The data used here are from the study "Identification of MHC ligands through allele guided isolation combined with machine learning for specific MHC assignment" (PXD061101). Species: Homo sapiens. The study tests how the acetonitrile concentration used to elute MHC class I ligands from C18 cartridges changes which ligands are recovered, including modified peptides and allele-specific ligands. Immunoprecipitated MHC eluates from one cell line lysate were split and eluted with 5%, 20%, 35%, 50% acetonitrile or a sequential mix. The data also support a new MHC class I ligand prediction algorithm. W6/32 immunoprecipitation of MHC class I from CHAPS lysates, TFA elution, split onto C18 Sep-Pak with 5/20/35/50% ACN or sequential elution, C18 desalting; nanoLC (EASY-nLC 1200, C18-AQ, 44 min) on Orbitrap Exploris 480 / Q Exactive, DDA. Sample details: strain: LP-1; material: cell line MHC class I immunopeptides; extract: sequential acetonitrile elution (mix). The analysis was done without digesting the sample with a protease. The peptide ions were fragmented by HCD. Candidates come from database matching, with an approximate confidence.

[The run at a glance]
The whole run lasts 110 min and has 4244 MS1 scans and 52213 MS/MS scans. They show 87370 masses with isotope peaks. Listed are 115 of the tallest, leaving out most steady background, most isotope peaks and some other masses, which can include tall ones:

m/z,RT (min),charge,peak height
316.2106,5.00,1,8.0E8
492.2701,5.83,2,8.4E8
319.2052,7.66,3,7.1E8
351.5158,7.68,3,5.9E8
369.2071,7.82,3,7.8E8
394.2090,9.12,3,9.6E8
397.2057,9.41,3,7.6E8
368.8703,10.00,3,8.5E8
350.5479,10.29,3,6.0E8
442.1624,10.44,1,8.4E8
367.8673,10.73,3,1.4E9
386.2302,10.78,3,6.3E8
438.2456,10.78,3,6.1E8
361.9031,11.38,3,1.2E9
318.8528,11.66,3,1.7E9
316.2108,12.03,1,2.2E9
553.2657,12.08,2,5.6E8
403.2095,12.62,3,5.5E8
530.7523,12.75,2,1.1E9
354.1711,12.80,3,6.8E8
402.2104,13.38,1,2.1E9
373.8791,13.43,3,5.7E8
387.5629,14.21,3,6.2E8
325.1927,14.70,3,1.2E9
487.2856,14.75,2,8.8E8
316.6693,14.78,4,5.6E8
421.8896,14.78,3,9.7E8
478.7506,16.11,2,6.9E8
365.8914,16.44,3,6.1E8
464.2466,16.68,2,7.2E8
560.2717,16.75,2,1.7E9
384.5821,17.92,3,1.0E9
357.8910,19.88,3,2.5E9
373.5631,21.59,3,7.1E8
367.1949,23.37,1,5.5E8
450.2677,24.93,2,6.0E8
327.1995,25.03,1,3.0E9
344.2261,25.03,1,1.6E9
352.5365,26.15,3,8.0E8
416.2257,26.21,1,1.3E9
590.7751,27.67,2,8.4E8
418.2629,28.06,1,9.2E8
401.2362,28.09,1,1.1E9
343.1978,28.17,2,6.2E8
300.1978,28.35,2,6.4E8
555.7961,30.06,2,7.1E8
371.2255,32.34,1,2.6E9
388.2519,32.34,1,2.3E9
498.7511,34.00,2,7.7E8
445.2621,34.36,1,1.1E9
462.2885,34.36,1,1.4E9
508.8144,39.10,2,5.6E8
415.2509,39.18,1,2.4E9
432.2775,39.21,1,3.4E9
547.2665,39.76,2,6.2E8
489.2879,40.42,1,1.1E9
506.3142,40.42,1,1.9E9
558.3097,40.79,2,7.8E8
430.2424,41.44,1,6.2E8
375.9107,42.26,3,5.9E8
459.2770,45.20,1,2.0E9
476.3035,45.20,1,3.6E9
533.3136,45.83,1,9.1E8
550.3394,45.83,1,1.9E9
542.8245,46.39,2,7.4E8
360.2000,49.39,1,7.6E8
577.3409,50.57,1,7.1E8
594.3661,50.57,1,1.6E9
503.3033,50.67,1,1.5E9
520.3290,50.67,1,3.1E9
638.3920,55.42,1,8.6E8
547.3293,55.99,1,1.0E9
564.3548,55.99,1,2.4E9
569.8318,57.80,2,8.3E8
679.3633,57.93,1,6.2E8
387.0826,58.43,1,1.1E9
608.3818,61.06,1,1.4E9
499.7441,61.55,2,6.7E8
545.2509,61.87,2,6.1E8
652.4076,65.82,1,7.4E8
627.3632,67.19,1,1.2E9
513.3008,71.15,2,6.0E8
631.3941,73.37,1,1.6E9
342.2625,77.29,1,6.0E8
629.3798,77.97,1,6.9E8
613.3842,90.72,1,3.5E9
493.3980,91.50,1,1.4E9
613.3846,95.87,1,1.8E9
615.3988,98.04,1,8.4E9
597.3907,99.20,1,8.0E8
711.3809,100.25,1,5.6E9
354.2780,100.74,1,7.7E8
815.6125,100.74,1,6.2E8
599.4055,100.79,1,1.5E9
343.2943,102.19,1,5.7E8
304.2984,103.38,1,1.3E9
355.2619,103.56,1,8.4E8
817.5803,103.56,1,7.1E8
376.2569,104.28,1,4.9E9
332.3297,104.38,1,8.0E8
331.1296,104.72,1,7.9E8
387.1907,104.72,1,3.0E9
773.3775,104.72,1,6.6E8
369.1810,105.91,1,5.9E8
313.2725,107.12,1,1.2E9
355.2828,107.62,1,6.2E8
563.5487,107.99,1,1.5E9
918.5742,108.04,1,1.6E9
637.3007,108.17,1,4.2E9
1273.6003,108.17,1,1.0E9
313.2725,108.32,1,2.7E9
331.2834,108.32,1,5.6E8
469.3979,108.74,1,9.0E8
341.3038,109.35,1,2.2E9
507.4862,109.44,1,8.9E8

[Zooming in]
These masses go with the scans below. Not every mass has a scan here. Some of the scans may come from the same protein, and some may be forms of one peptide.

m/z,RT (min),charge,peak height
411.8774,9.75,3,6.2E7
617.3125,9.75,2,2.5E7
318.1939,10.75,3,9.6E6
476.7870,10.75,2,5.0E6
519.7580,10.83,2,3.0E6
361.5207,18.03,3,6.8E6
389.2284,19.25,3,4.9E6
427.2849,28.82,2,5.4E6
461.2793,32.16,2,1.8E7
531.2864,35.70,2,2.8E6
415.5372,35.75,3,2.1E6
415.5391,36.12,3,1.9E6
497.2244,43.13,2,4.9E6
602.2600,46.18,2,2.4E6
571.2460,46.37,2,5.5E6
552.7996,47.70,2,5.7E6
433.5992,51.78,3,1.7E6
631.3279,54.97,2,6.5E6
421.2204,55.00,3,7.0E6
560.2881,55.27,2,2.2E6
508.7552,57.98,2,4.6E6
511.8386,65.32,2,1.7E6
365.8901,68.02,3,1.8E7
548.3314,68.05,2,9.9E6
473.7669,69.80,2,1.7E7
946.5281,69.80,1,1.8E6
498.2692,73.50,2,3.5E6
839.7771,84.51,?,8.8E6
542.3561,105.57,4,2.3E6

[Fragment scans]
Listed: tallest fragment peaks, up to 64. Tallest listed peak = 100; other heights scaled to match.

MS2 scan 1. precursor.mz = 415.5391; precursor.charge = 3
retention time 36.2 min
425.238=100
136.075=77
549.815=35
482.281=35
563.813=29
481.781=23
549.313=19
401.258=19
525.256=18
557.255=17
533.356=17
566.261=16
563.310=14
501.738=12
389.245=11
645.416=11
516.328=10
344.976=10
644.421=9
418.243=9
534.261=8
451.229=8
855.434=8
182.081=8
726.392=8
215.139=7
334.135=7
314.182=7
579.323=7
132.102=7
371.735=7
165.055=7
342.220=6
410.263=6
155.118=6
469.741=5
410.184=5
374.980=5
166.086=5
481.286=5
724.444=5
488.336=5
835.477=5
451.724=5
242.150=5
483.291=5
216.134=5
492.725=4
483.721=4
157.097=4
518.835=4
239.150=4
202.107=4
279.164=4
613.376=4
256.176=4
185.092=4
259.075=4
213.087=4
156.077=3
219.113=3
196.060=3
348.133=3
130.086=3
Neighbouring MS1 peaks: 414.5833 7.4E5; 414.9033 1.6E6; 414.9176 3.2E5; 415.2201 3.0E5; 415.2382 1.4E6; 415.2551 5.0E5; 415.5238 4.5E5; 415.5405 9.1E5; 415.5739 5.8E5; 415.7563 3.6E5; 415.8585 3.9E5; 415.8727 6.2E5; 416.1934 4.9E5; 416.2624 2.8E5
Explained peaks: {"166.09": "y1", "215.14": "a2", "451.23": "y3", "469.74": "y7-CH4SO^2", "501.74": "y7^2", "534.26": "y8-CH4SO^2", "557.26": "y8-H2O^2", "566.26": "y8^2", "579.32": "y4", "726.39": "y5", "855.43": "y6"}
Peptide: LEM[Oxidation]EFKERF
Match confidence: strong, 90%
Other possibilities: none in contention
From: Integrator complex subunit 1 (INTS1, Q8N201)

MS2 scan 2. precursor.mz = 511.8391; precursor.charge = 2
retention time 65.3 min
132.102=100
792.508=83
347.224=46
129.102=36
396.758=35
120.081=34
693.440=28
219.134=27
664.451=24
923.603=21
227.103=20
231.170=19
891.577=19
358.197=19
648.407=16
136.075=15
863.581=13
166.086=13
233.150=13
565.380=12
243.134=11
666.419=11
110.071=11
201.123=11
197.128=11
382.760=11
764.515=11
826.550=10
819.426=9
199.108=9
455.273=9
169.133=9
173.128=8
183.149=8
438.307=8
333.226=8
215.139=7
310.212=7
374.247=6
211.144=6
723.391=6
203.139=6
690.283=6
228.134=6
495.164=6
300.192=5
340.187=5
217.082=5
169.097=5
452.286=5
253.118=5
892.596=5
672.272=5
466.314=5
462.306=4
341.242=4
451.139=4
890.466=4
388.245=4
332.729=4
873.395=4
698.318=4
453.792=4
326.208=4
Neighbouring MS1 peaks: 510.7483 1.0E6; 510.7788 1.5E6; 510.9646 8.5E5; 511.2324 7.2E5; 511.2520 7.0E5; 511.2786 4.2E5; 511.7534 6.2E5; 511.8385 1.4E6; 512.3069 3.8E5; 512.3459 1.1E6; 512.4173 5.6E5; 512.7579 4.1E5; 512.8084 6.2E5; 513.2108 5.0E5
Explained peaks: {"132.10": "y1", "169.13": "a2", "183.15": "internal PI-CO", "197.13": "b2", "211.14": "internal PI", "228.13": "internal VQ", "231.17": "y2", "310.21": "b3", "332.73": "b6^2", "388.25": "b7-NH3^2", "396.76": "b7^2", "453.79": "y8-NH3^2", "462.31": "y8^2", "466.31": "b4", "565.38": "b5", "664.45": "b6", "693.44": "internal PIRVVQ", "764.52": "a7", "792.51": "b7", "826.55": "y7", "863.58": "a8", "891.58": "b8", "923.60": "y8"}
Peptide: VPIRVVQVL
Match confidence: very strong, 99%
Other possibilities: none in contention
From: Solute carrier family 52, riboflavin transporter, member 2 (SLC52A2, Q9HAB3)

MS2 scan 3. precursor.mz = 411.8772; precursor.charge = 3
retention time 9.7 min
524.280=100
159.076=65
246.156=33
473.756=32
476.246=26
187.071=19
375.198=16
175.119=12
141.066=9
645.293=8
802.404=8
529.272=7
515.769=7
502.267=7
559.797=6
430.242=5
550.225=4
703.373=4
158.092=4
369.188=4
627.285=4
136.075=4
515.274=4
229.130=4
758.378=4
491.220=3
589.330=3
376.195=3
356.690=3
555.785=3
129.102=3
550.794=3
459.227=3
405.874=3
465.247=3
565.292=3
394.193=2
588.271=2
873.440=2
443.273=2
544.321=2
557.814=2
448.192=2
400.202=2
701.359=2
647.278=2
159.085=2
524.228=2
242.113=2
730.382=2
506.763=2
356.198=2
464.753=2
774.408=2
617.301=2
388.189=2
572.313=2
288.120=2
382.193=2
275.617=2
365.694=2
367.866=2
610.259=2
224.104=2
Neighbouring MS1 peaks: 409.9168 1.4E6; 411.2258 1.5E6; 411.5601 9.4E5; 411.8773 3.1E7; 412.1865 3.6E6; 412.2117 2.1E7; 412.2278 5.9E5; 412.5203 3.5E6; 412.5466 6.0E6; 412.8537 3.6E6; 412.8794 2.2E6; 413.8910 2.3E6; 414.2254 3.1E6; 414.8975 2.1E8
Explained peaks: {"158.09": "y1-NH3", "159.08": "a2", "175.12": "y1", "187.07": "b2", "229.13": "y2-NH3", "246.16": "y2", "288.12": "b3", "375.20": "y3", "405.87": "p-H2O^3", "430.24": "y7^2", "459.23": "internal TSRN", "464.75": "y8-H2O^2", "465.25": "y8-NH3^2", "473.76": "y8^2", "476.25": "y4", "515.27": "y9-H2O^2", "515.77": "y9-NH3^2", "524.28": "y9^2", "550.79": "y10-H2O^2", "559.80": "y10^2", "589.33": "y5", "617.30": "a6", "627.29": "b6-H2O", "645.29": "b6", "703.37": "y6", "730.38": "a7", "758.38": "b7"}
Peptide: DATSRNITEAR
Match confidence: very strong, 99%
Other possibilities: none in contention
From: TIMELESS-interacting protein (TIPIN, Q9BVW5)

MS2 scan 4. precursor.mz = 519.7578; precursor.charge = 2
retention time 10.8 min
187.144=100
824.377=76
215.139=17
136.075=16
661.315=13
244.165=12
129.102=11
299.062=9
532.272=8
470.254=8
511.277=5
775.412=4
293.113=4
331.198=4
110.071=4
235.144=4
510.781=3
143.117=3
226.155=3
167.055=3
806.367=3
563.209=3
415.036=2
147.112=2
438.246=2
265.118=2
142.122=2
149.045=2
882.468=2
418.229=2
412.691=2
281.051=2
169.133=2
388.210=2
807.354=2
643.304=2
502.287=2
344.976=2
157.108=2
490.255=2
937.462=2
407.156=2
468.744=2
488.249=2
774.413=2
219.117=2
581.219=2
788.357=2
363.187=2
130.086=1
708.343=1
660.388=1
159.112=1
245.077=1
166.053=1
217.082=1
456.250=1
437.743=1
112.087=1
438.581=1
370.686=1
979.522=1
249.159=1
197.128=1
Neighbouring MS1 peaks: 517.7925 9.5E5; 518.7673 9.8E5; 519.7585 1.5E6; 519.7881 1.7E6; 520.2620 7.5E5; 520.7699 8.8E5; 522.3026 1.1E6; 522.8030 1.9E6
Explained peaks: {"129.10": "y1-H2O", "130.09": "y1-NH3", "136.08": "immonium Y", "147.11": "y1", "187.14": "a2", "197.13": "b2-H2O", "215.14": "b2", "226.16": "y2-H2O", "244.17": "y2", "265.12": "internal YE-CO", "293.11": "internal YE", "331.20": "y3", "407.16": "internal YEN", "412.69": "y7^2", "418.23": "y4", "532.27": "y5", "643.30": "y6-H2O", "661.32": "y6", "806.37": "y7-H2O", "807.35": "y7-NH3", "824.38": "y7", "937.46": "y8"}
Peptide: TIYENSSPK
Match confidence: very strong, 99%
Other possibilities: none in contention
From: Protocadherin Fat 2 (FAT2, Q9NYQ8)

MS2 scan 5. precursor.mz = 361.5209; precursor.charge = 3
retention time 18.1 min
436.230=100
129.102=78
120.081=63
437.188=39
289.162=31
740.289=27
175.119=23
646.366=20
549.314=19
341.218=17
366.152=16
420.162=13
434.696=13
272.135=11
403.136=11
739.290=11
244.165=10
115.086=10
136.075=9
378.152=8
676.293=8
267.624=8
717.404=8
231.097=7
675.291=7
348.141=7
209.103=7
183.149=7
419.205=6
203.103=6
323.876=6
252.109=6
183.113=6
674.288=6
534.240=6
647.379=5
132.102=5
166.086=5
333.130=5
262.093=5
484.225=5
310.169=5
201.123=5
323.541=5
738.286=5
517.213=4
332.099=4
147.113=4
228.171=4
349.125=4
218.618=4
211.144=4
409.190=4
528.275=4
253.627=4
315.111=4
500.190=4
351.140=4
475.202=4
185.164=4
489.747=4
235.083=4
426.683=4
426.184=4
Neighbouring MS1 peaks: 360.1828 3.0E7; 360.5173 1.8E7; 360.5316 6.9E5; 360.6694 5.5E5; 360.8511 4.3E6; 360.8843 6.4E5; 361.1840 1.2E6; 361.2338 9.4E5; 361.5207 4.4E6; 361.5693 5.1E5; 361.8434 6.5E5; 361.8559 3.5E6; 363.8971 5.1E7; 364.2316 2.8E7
Explained peaks: {"120.08": "immonium F", "175.12": "y1", "183.15": "internal PL-CO", "209.10": "internal HA", "211.14": "internal PL", "218.62": "y3^2", "252.11": "internal NH", "267.62": "b5^2", "272.14": "y2-NH3", "289.16": "y2", "348.14": "b3-H2O", "349.13": "b3-NH3", "366.15": "b3", "419.21": "y3-NH3", "420.16": "b4-NH3", "436.23": "y3", "437.19": "b4", "517.21": "b5-NH3", "534.24": "b5", "549.31": "y4", "646.37": "y5", "717.40": "y6"}
Peptide: NNHAPLFNR
Match confidence: very strong, 98%
Other possibilities: none in contention
From: Protocadherin Fat 2 (FAT2, Q9NYQ8)

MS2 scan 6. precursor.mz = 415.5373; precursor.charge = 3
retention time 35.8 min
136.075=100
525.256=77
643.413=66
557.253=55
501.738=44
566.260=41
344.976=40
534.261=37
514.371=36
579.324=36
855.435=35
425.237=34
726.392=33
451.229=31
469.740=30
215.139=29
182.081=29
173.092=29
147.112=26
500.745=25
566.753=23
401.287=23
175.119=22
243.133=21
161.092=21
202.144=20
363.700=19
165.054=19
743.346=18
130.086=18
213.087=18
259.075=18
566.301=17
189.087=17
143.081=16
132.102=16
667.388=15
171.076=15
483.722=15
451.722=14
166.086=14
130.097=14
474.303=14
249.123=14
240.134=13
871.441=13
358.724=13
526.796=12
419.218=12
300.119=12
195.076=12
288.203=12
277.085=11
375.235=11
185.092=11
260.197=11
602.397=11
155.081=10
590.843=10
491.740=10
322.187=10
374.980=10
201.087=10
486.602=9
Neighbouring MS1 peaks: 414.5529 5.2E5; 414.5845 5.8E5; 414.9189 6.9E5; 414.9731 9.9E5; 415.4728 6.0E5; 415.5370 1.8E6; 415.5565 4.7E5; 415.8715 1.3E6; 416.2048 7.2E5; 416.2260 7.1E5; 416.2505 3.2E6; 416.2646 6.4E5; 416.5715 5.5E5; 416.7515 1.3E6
Same precursor as scan 1 and at about the same time. Shared peaks include scan 1's y1, y3, y4, y5, y6, y7^2 and y8^2.
Explained peaks: {"166.09": "y1", "215.14": "a2", "243.13": "b2", "322.19": "y2", "363.70": "y5^2", "419.22": "y6-H2O^2", "451.23": "y3", "469.74": "y7-CH4SO^2", "501.74": "y7^2", "534.26": "y8-CH4SO^2", "557.25": "y8-H2O^2", "566.26": "y8^2", "579.32": "y4", "726.39": "y5", "855.44": "y6"}
Peptide: LEM[Oxidation]EFKERF
Match confidence: very strong, 99%
Other possibilities: none in contention
From: Integrator complex subunit 1 (INTS1, Q8N201)

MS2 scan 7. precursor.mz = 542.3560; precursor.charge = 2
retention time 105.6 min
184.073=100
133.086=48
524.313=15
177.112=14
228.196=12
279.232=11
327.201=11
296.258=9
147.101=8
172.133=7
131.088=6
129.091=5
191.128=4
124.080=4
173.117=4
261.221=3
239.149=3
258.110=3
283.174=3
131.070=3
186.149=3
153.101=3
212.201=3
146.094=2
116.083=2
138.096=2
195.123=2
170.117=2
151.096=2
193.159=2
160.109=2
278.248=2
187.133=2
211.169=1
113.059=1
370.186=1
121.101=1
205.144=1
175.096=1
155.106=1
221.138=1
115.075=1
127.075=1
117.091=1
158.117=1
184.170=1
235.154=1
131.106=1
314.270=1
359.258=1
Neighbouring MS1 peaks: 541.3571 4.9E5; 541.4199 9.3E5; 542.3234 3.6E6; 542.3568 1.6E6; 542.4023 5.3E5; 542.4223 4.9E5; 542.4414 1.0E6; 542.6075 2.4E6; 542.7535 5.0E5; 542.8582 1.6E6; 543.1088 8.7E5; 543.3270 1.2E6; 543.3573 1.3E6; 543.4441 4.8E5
Explained peaks: none
Peptide: none found

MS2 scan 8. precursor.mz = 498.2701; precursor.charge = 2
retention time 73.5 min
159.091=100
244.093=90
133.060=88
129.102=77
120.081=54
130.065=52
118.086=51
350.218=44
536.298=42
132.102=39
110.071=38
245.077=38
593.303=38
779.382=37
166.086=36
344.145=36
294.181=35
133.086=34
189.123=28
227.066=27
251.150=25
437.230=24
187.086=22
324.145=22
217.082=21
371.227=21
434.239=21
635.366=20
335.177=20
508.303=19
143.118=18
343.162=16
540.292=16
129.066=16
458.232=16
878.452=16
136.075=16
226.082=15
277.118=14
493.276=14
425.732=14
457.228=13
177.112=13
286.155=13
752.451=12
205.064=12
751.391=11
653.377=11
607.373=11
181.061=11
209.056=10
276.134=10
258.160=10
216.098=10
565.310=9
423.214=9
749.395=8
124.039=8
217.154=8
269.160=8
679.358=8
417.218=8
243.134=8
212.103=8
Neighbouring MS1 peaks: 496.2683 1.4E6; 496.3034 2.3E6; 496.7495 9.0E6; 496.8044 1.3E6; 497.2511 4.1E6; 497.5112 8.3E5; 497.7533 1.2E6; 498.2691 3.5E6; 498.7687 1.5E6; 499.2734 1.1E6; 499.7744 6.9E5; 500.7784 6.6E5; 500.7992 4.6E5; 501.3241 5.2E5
Explained peaks: {"110.07": "immonium H", "118.09": "y1", "159.09": "immonium W", "216.10": "a2", "217.15": "y2", "226.08": "b2-H2O", "227.07": "b2-NH3", "244.09": "b2", "343.16": "b3", "350.22": "internal VLH", "423.21": "internal HWV", "437.23": "internal LHW", "536.30": "internal VLHW", "540.29": "y4", "565.31": "a5", "593.30": "b5", "653.38": "y5", "751.39": "a6", "752.45": "y6", "779.38": "b6", "878.45": "b7"}
Peptide: DQVLHWVV
Match confidence: very strong, 99%
Other possibilities: none in contention
From: GA-binding protein alpha chain (GABPA, Q06546)

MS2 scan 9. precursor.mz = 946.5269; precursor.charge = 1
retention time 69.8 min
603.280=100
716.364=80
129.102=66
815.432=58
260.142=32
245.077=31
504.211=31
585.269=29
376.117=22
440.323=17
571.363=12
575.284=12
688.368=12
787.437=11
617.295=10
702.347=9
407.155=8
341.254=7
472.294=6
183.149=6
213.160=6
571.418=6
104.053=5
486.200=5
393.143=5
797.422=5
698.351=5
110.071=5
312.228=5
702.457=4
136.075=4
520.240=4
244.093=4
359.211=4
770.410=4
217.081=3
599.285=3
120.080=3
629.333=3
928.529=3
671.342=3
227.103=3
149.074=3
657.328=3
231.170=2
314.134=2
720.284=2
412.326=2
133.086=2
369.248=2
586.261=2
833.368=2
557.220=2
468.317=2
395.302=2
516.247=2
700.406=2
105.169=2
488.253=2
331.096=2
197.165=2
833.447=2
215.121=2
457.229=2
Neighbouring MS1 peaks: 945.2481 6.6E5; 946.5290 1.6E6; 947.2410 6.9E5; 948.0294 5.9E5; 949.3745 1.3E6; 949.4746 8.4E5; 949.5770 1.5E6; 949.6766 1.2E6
Explained peaks: {"104.05": "immonium M", "213.16": "y2-H2O", "217.08": "a2", "231.17": "y2", "245.08": "b2", "260.14": "internal MK", "312.23": "internal VLV", "341.25": "internal KVL", "359.21": "internal MKV", "376.12": "b3", "440.32": "internal KVLV", "472.29": "internal MKVL", "486.20": "b4-H2O", "488.25": "internal EMKV", "504.21": "b4", "571.42": "y5", "575.28": "a5", "585.27": "b5-H2O", "603.28": "b5", "688.37": "a6", "698.35": "b6-H2O", "702.46": "y6", "716.36": "b6", "787.44": "a7", "797.42": "b7-H2O", "815.43": "b7"}
Peptide: DEMKVLVL
Match confidence: very strong, 99%
Other possibilities: none in contention
From: Spectrin beta chain, non-erythrocytic 1 (SPTBN1, Q01082)

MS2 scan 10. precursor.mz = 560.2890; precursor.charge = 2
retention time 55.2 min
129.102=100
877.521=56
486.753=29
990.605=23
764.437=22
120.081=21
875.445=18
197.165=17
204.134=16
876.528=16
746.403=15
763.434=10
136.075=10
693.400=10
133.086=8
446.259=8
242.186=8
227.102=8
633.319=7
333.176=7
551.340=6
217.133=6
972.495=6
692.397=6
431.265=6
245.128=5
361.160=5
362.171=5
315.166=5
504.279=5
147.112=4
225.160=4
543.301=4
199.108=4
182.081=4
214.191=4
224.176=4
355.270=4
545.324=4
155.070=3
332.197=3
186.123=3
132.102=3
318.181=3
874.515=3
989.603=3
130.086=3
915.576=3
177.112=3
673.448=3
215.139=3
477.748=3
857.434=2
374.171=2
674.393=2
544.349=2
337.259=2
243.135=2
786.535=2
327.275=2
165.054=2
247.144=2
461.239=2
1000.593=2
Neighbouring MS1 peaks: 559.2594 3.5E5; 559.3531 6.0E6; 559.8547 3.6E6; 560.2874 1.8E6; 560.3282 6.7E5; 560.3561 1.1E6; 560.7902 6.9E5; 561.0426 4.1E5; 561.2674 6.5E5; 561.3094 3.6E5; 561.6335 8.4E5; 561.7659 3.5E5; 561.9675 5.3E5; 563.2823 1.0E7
Explained peaks: {"120.08": "immonium F", "132.10": "y1", "217.13": "a2", "245.13": "b2", "374.17": "b3", "477.75": "y8-H2O^2", "486.75": "y8^2", "504.28": "y4", "633.32": "y5", "746.40": "y6", "857.43": "y7-H2O", "875.45": "y7", "972.50": "y8"}
Peptide: FPELEERSL
Match confidence: very strong, 99%
Other possibilities: none in contention
From: Pecanex-like protein 3 (PCNX3, Q9H6A9)
Probably mixed in: KIIAFVLEGK (2+, m/z 559.35): y1 147.11, y2 204.13, b2 242.19, y3 333.18, b3 355.27, y4 446.26, y6 692.40, y7 763.43, y9 989.60

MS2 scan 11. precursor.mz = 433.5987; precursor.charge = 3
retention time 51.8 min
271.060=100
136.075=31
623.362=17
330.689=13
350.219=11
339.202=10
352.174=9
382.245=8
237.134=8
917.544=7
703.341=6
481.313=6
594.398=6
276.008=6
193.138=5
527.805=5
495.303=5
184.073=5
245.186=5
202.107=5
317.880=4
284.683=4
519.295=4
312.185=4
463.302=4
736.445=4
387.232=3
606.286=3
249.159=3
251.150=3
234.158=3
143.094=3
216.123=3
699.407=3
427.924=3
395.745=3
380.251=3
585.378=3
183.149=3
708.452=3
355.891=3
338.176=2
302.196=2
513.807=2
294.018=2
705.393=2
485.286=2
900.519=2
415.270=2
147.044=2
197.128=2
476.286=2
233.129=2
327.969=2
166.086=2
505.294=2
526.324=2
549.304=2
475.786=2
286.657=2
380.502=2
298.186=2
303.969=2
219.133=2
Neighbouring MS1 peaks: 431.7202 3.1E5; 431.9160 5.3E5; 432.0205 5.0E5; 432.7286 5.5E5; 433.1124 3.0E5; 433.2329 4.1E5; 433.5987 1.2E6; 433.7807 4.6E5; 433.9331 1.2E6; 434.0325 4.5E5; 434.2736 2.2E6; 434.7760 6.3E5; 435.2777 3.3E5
Explained peaks: {"136.08": "immonium Y", "245.19": "y2", "350.22": "internal LVH", "382.25": "y3", "427.92": "p-NH3^3", "463.30": "y4-H2O", "481.31": "y4", "519.30": "b9-NH3^2", "527.81": "b9^2", "594.40": "y5", "705.39": "b6", "900.52": "b8-NH3", "917.54": "b8"}
Peptide: KVKDAYLVHLI
Match confidence: strong, 90%
Other possibilities: none in contention
From: Probable ATP-dependent RNA helicase DDX49 (DDX49, Q9Y6V7)

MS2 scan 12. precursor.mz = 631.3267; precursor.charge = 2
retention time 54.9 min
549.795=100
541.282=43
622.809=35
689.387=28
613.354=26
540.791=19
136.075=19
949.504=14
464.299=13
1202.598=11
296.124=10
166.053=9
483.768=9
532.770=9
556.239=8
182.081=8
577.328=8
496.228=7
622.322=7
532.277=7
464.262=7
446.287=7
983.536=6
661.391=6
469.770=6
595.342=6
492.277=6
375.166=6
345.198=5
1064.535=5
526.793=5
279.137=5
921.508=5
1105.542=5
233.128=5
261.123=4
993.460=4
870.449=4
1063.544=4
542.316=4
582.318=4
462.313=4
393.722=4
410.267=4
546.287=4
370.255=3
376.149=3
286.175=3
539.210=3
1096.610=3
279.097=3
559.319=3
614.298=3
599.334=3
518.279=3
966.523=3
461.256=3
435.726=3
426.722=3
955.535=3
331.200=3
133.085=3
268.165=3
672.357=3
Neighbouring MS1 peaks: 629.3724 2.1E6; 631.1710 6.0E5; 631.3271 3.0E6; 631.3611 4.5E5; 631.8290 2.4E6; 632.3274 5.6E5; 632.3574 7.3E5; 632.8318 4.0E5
Explained peaks: {"136.08": "immonium Y", "182.08": "y1", "279.10": "y2-NH3", "296.12": "y2", "345.20": "b5-NH3^2", "375.17": "internal PYN", "393.72": "b6-NH3^2", "483.77": "b7^2", "532.28": "b8-NH3^2", "539.21": "y4-NH3", "540.79": "b8^2", "542.32": "b4-NH3", "556.24": "y4", "622.32": "p-H2O^2", "622.81": "p-NH3^2", "689.39": "b5-NH3", "949.50": "b7-NH3", "966.52": "b7", "1063.54": "b8-NH3", "1105.54": "y8"}
Peptide: RVRFFPYNY
Match confidence: very strong, 99%
Other possibilities: none in contention
From: PDZ domain-containing protein 11 (PDZD11, Q5EBL8)

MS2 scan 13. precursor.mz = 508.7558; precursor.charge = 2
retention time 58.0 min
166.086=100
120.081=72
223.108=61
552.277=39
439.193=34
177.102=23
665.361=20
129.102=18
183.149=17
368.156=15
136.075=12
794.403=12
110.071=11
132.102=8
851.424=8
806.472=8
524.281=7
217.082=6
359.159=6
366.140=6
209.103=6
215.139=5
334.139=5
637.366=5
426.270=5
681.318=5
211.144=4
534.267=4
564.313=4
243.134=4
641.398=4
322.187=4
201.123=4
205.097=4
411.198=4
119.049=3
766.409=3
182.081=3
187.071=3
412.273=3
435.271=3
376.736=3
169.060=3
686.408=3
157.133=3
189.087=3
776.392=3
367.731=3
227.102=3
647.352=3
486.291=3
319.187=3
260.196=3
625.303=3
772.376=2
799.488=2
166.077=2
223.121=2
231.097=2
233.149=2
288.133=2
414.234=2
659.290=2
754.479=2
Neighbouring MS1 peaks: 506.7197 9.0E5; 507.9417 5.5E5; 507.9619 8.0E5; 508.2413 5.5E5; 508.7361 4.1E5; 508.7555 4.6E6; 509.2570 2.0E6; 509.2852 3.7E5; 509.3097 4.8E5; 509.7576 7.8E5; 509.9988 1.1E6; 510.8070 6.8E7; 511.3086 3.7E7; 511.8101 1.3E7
Explained peaks: {"110.07": "immonium H", "120.08": "immonium F", "166.09": "y1", "169.06": "internal EG-H2O", "187.07": "internal EG", "205.10": "y2-H2O", "209.10": "internal HA", "215.14": "internal LE-CO", "223.11": "y2", "231.10": "b2", "243.13": "internal LE", "322.19": "internal HAL", "334.14": "y3-H2O", "368.16": "b3", "411.20": "a4", "435.27": "internal HALL", "439.19": "b4", "524.28": "a5", "534.27": "b5-H2O", "552.28": "b5", "637.37": "a6", "647.35": "b6-H2O", "665.36": "b6", "766.41": "a7", "776.39": "b7-H2O", "794.40": "b7", "851.42": "b8"}
Peptide: TEHALLEGF
Match confidence: very strong, 99%
Other possibilities: none in contention
From: Vacuolar protein sorting-associated protein 33B (VPS33B, Q9H267)

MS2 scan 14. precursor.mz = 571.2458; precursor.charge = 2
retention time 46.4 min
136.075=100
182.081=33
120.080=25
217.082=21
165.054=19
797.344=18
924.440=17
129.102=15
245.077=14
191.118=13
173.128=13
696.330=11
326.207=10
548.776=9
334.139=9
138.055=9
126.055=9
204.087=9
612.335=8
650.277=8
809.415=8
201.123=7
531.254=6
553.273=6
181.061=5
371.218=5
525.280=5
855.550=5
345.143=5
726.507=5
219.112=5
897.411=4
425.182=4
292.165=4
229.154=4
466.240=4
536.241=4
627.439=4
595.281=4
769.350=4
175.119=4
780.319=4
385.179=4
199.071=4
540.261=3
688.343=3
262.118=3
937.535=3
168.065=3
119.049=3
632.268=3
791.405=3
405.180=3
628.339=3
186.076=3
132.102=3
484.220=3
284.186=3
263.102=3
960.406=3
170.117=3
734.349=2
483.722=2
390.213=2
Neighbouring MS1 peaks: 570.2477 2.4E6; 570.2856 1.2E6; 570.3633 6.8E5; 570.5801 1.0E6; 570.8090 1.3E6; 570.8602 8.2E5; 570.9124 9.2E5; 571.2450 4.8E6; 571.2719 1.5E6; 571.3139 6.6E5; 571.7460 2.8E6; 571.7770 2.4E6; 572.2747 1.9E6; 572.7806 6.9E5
Explained peaks: {"120.08": "immonium F", "136.08": "immonium Y", "182.08": "y1", "217.08": "a2", "245.08": "b2", "262.12": "internal NF", "292.17": "internal YK", "345.14": "y2", "390.21": "internal KNF", "425.18": "internal NFY", "553.27": "internal YKNF", "632.27": "b5-H2O", "650.28": "b5", "734.35": "y5", "769.35": "a6", "780.32": "b6-NH3", "797.34": "b6", "897.41": "y6", "960.41": "b7"}
Peptide: DEYKNFYY
Match confidence: very strong, 99%
Other possibilities: none in contention
From: Polypeptide N-acetylgalactosaminyltransferase 2 (GALNT2, Q10471)
Probably mixed in: AFDLTEQRY (2+, m/z 571.78): b2 219.11, b3 334.14, y3 466.24, y4 595.28, y5 696.33, y6 809.42, y7 924.44

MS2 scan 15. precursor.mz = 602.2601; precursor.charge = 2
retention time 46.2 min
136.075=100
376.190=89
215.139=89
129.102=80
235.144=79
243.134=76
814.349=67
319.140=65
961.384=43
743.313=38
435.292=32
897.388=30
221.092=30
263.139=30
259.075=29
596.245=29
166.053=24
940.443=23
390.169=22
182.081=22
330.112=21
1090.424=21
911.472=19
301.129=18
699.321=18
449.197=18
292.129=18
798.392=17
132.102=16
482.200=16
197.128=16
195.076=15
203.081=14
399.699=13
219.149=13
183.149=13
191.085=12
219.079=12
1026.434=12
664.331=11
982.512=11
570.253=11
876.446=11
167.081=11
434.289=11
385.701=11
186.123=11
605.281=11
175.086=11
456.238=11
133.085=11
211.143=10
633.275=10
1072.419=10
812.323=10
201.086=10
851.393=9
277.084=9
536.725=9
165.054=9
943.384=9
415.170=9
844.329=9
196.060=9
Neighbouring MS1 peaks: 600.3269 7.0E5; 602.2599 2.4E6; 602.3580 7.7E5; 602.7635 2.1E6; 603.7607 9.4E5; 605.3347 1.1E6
Explained peaks: {"136.08": "immonium Y", "182.08": "y1", "215.14": "a2", "243.13": "b2", "301.13": "y2-H2O", "319.14": "y2", "390.17": "b3", "415.17": "internal NYH", "482.20": "y3", "596.25": "y4", "743.31": "y5", "814.35": "y6", "897.39": "y7-CH4SO", "961.38": "y7", "1026.43": "y8-CH4SO", "1072.42": "y8-H2O", "1090.42": "y8"}
Peptide: IEM[Oxidation]AFNYHY
Match confidence: very strong, 99%
Other possibilities: none in contention
From: Aspartate--tRNA ligase, cytoplasmic (DARS1, P14868)

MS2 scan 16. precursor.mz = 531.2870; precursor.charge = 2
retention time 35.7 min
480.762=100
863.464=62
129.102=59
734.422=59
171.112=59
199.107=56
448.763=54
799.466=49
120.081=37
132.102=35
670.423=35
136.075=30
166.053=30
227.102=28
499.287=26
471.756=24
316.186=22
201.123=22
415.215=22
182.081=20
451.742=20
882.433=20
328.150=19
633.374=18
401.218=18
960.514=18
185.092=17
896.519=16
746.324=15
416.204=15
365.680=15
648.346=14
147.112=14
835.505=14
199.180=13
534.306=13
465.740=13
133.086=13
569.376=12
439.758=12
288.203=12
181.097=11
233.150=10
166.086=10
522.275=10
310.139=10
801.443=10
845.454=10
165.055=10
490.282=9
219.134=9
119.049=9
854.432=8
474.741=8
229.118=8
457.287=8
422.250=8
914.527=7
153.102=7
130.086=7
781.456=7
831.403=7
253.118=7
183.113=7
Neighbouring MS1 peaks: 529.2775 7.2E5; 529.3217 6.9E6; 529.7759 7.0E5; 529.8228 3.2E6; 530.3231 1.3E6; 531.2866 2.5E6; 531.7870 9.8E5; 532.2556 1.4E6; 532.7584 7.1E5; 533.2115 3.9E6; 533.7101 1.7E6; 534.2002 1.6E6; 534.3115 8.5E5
Explained peaks: {"132.10": "y1", "171.11": "a2", "181.10": "b2-H2O", "199.11": "b2", "310.14": "b3-H2O", "328.15": "b3", "416.20": "b7^2", "448.76": "y8-CH4SO^2", "465.74": "b8^2", "471.76": "y8-H2O^2", "480.76": "y8^2", "499.29": "p-CH4SO^2", "522.28": "p-H2O^2", "534.31": "y4", "569.38": "y5-CH4SO", "633.37": "y5", "670.42": "y6-CH4SO", "734.42": "y6", "799.47": "y7-CH4SO", "831.40": "b7", "845.45": "y7-H2O", "863.46": "y7", "896.52": "y8-CH4SO", "960.51": "y8"}
Peptide: TPETVRM[Oxidation]VL
Match confidence: very strong, 99%
Other possibilities: none in contention
From: Inositol monophosphatase 1 (IMPA1, P29218)

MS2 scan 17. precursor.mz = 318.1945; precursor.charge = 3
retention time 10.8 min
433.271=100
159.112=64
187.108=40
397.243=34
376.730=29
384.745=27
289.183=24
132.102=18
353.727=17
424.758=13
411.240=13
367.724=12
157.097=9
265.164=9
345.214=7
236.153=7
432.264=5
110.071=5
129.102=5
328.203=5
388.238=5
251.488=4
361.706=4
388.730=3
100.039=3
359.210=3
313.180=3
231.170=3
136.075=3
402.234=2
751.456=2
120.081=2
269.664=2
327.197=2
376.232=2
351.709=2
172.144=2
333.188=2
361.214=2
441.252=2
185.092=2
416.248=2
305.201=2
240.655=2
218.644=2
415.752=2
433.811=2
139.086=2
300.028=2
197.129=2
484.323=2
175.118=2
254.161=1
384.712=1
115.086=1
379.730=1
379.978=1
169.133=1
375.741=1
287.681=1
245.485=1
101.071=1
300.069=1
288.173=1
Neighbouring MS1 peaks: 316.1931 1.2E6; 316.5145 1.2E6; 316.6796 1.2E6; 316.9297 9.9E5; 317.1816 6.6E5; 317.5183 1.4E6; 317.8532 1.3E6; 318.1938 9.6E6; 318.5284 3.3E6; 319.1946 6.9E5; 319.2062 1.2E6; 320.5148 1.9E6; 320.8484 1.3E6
Explained peaks: {"101.07": "immonium Q", "132.10": "y1", "157.10": "a2", "185.09": "b2", "231.17": "y2", "289.18": "y7^3", "313.18": "b5^2", "361.71": "b6^2", "376.23": "y6-NH3^2", "384.75": "y6^2", "402.23": "b7-H2O^2", "411.24": "b7^2", "424.76": "y7-NH3^2", "433.27": "y7^2", "484.32": "y4", "751.46": "y6-NH3"}
Peptide: SPQRRPVL
Match confidence: strong, 90%
Other possibilities: none in contention

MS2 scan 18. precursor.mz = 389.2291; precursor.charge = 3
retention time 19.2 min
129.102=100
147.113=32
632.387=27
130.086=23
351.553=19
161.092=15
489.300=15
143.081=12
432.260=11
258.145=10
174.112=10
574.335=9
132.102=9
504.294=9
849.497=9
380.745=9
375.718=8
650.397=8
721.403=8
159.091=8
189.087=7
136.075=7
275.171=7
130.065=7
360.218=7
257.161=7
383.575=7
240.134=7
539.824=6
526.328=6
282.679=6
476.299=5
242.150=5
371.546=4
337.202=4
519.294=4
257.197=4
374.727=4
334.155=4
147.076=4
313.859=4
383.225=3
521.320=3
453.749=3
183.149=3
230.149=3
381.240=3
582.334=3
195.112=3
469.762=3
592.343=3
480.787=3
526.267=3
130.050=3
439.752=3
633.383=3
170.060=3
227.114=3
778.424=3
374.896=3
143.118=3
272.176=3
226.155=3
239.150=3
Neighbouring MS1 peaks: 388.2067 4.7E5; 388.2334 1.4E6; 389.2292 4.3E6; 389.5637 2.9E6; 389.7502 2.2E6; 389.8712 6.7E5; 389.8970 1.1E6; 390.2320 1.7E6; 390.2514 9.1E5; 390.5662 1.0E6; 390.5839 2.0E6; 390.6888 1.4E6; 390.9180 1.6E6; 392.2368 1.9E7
Explained peaks: {"129.10": "y1-H2O", "130.09": "y1-NH3", "147.11": "y1", "161.09": "a2", "189.09": "b2", "257.16": "y2-H2O", "258.15": "y2-NH3", "275.17": "y2", "360.22": "y8^3", "383.23": "p-H2O^3", "480.79": "y7-NH3^2", "489.30": "y7^2", "539.82": "y8^2", "574.34": "y4", "592.34": "b5", "721.40": "y5", "778.42": "b6", "849.50": "y6"}
Peptide: STKKFWIQK
Match confidence: very strong, 99%
Other possibilities: none in contention
From: Ubiquitin carboxyl-terminal hydrolase 3 (USP3, Q9Y6I4)

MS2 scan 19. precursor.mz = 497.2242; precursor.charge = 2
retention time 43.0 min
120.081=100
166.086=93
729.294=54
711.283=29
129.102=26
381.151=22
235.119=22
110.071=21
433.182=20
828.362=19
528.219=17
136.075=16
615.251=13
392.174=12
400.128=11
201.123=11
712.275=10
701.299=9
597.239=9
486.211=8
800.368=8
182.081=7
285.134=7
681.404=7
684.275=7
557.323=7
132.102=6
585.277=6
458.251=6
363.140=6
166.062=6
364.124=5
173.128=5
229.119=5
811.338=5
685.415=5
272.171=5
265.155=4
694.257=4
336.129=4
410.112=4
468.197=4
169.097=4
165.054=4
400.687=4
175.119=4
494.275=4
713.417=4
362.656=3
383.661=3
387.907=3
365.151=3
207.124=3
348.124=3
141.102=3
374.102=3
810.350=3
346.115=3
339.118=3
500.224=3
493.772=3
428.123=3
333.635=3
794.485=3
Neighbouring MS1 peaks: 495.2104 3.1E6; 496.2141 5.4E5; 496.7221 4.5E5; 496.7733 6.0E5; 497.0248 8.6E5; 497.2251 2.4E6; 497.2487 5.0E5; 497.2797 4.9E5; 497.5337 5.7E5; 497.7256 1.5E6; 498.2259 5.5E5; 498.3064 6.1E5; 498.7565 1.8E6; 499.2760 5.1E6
Explained peaks: {"110.07": "immonium H", "120.08": "immonium F", "166.09": "y1", "265.16": "y2", "285.13": "internal HF", "363.14": "b3-H2O", "364.12": "b3-NH3", "365.15": "b6^2", "381.15": "b3", "486.21": "internal HFSN", "500.22": "a4", "528.22": "b4", "597.24": "b5-H2O", "615.25": "b5", "701.30": "a6", "711.28": "b6-H2O", "712.28": "b6-NH3", "729.29": "b6", "800.37": "a7", "810.35": "b7-H2O", "811.34": "b7-NH3", "828.36": "b7"}
Peptide: NEHFSNVF
Match confidence: very strong, 98%
Other possibilities: none in contention
From: Vacuolar protein sorting-associated protein 33B (VPS33B, Q9H267)

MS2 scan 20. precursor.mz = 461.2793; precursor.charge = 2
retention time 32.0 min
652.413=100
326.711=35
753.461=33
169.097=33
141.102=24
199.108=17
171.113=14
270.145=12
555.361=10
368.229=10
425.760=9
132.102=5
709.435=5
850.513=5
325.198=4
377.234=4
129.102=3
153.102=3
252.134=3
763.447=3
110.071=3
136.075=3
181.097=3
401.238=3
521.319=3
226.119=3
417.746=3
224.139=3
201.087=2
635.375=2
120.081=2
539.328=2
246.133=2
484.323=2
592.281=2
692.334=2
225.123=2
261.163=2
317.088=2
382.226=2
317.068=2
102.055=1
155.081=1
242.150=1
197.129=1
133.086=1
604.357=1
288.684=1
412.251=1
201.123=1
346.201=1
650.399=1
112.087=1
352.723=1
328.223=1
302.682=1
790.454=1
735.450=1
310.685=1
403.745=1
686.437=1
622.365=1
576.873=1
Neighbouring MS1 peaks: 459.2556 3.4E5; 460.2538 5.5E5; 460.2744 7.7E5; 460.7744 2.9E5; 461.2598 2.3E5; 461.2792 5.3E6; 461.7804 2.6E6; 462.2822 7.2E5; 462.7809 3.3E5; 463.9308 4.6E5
Explained peaks: {"112.09": "immonium R-NH3", "132.10": "y1", "141.10": "a2", "169.10": "b2", "171.11": "internal PT-CO", "181.10": "internal PT-H2O", "197.13": "internal PV", "199.11": "internal PT", "242.15": "a3", "252.13": "b3-H2O", "270.15": "b3", "325.20": "internal PAR", "326.71": "y6^2", "328.22": "y3", "346.20": "b7^2", "368.23": "y7-H2O^2", "377.23": "y7^2", "425.76": "y8^2", "484.32": "y4", "521.32": "internal PARPV", "555.36": "y5", "652.41": "y6", "735.45": "y7-H2O", "753.46": "y7", "790.45": "b8", "850.51": "y8"}
Peptide: APTPARPVL
Match confidence: very strong, 99%
Other possibilities: none in contention
From: Solute carrier family 52, riboflavin transporter, member 2 (SLC52A2, Q9HAB3)

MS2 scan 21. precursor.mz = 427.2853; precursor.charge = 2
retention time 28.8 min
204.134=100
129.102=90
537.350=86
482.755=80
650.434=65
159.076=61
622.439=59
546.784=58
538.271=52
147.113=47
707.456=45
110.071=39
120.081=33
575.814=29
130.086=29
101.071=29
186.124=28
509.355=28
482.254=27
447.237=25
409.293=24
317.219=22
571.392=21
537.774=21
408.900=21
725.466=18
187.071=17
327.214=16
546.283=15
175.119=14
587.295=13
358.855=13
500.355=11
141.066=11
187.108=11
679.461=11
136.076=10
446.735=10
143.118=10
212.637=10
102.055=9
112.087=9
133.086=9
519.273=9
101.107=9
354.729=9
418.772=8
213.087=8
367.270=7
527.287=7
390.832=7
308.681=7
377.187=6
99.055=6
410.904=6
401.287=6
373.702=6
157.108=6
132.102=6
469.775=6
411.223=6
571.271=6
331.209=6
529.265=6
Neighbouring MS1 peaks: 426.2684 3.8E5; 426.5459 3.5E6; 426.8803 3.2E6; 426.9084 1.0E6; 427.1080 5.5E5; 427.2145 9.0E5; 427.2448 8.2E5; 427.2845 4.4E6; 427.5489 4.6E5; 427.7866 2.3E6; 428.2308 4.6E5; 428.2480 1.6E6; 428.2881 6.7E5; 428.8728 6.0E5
Explained peaks: {"101.11": "immonium K", "112.09": "immonium R-NH3", "129.10": "y1-H2O", "130.09": "y1-NH3", "147.11": "y1", "186.12": "y2-H2O", "187.11": "y2-NH3", "204.13": "y2", "212.64": "b4^2", "317.22": "y3", "327.21": "b3", "418.77": "p-NH3^2", "509.36": "a5", "537.35": "b5", "622.44": "a6", "650.43": "b6", "679.46": "a7", "707.46": "b7"}
Peptide: RLGPLLGK
Match confidence: very strong, 99%
Other possibilities: none in contention
From: Serine/threonine-protein kinase pim-2 (PIM2, Q9P1W9)

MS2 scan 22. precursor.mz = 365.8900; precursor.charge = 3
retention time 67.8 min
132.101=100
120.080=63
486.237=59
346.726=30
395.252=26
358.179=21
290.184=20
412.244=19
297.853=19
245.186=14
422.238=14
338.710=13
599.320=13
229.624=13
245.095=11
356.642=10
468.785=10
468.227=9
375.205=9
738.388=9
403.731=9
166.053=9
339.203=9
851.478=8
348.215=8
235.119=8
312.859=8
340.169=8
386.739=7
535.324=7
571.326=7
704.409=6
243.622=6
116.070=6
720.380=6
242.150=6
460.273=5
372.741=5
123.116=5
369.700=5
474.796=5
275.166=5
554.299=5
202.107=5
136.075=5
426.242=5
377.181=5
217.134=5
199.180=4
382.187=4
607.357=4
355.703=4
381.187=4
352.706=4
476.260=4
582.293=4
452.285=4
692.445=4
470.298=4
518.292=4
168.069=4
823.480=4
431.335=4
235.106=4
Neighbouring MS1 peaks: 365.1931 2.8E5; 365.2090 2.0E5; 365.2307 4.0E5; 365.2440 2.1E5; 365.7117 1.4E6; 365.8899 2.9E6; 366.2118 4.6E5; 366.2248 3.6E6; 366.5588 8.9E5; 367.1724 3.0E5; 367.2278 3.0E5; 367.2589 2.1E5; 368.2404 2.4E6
Explained peaks: {"120.08": "immonium F", "132.10": "y1", "217.13": "a2", "245.19": "y2", "369.70": "b6^2", "381.19": "internal HDK", "382.19": "b3", "426.24": "b7^2", "470.30": "internal DKLL", "474.80": "y8^2", "704.41": "internal PHDKLL", "720.38": "b6-H2O", "738.39": "b6", "823.48": "a7", "851.48": "b7"}
Peptide: FPHDKLLLL
Match confidence: very strong, 99%
Other possibilities: none in contention
From: Pre-rRNA-processing protein TSR1 homolog (TSR1, Q2NL82)

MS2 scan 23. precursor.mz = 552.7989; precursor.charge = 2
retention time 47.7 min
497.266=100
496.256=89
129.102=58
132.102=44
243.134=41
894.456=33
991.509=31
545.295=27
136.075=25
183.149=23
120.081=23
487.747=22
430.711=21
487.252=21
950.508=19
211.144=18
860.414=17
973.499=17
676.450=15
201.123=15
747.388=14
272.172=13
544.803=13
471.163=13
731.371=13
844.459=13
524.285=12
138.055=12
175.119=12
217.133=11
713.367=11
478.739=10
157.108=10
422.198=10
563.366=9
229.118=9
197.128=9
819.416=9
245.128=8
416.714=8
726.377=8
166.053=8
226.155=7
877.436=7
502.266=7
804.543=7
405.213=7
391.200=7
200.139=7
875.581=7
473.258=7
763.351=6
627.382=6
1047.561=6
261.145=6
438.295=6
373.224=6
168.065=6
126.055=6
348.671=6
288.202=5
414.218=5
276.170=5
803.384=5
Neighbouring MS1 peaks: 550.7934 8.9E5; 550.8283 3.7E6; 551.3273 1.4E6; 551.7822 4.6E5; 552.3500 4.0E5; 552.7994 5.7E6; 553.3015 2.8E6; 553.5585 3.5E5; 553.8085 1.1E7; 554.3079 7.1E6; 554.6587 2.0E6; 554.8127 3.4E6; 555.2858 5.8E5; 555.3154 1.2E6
Explained peaks: {"120.08": "immonium F", "132.10": "y1", "183.15": "a2", "211.14": "b2", "217.13": "internal PF-CO", "243.13": "y2-H2O", "245.13": "internal PF", "261.15": "y2", "276.17": "internal FK", "373.22": "internal PFK", "405.21": "internal FKE", "414.22": "b7-NH3^2", "478.74": "b8-NH3^2", "487.25": "b8^2", "487.75": "y8-NH3^2", "496.26": "y8^2", "502.27": "internal PFKE", "731.37": "internal PFKETQ", "747.39": "y6", "844.46": "b7", "877.44": "y7-NH3", "894.46": "y7", "973.50": "b8", "991.51": "y8"}
Peptide: LPFKETQEL
Match confidence: very strong, 98%
Other possibilities: none in contention
From: CREB3 regulatory factor (CREBRF, Q8IUR6)

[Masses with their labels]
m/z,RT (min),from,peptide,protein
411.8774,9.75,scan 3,DATSRNITEAR,TIPIN
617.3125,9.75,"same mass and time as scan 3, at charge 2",DATSRNITEAR,TIPIN
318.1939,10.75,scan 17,SPQRRPVL,-
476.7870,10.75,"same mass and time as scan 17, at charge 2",SPQRRPVL,-
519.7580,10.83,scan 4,TIYENSSPK,FAT2
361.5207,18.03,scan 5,NNHAPLFNR,FAT2
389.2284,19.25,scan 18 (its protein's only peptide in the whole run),STKKFWIQK,USP3 (rests on one peptide)
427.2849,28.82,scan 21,RLGPLLGK,PIM2
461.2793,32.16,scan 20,APTPARPVL,SLC52A2
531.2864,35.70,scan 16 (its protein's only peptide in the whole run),TPETVRM[Oxidation]VL,IMPA1 (rests on one peptide)
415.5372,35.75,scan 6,LEM[Oxidation]EFKERF,INTS1
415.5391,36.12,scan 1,LEM[Oxidation]EFKERF,INTS1
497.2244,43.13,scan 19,NEHFSNVF,VPS33B
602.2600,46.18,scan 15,IEM[Oxidation]AFNYHY,DARS1
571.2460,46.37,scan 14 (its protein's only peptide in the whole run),DEYKNFYY,GALNT2 (rests on one peptide)
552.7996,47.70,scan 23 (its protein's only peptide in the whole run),LPFKETQEL,CREBRF (rests on one peptide)
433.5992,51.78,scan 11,KVKDAYLVHLI,DDX49
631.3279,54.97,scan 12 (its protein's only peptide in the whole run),RVRFFPYNY,PDZD11 (rests on one peptide)
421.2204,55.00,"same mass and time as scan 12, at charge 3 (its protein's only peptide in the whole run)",RVRFFPYNY,PDZD11 (rests on one peptide)
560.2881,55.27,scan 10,FPELEERSL,PCNX3
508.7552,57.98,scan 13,TEHALLEGF,VPS33B
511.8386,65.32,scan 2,VPIRVVQVL,SLC52A2
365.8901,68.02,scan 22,FPHDKLLLL,TSR1
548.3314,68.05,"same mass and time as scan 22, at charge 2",FPHDKLLLL,TSR1
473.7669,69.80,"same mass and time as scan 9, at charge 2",DEMKVLVL,SPTBN1
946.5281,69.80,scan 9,DEMKVLVL,SPTBN1
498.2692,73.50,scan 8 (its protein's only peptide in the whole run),DQVLHWVV,GABPA (rests on one peptide)
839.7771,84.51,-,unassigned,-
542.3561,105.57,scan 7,unassigned,-

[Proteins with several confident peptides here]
- Scans 2 and 20: 2 peptides of Solute carrier family 52, riboflavin transporter, member 2 (SLC52A2, Q9HAB3). These scans cover residues 3-11 and 79-87 of its 445 residues.
- Scans 4 and 5: 2 peptides of Protocadherin Fat 2 (FAT2, Q9NYQ8). These scans cover residues 41-49 and 452-460 of its 4349 residues.
- Scans 13 and 19: 2 peptides of Vacuolar protein sorting-associated protein 33B (VPS33B, Q9H267). These scans cover residues 291-298 and 366-374 of its 617 residues.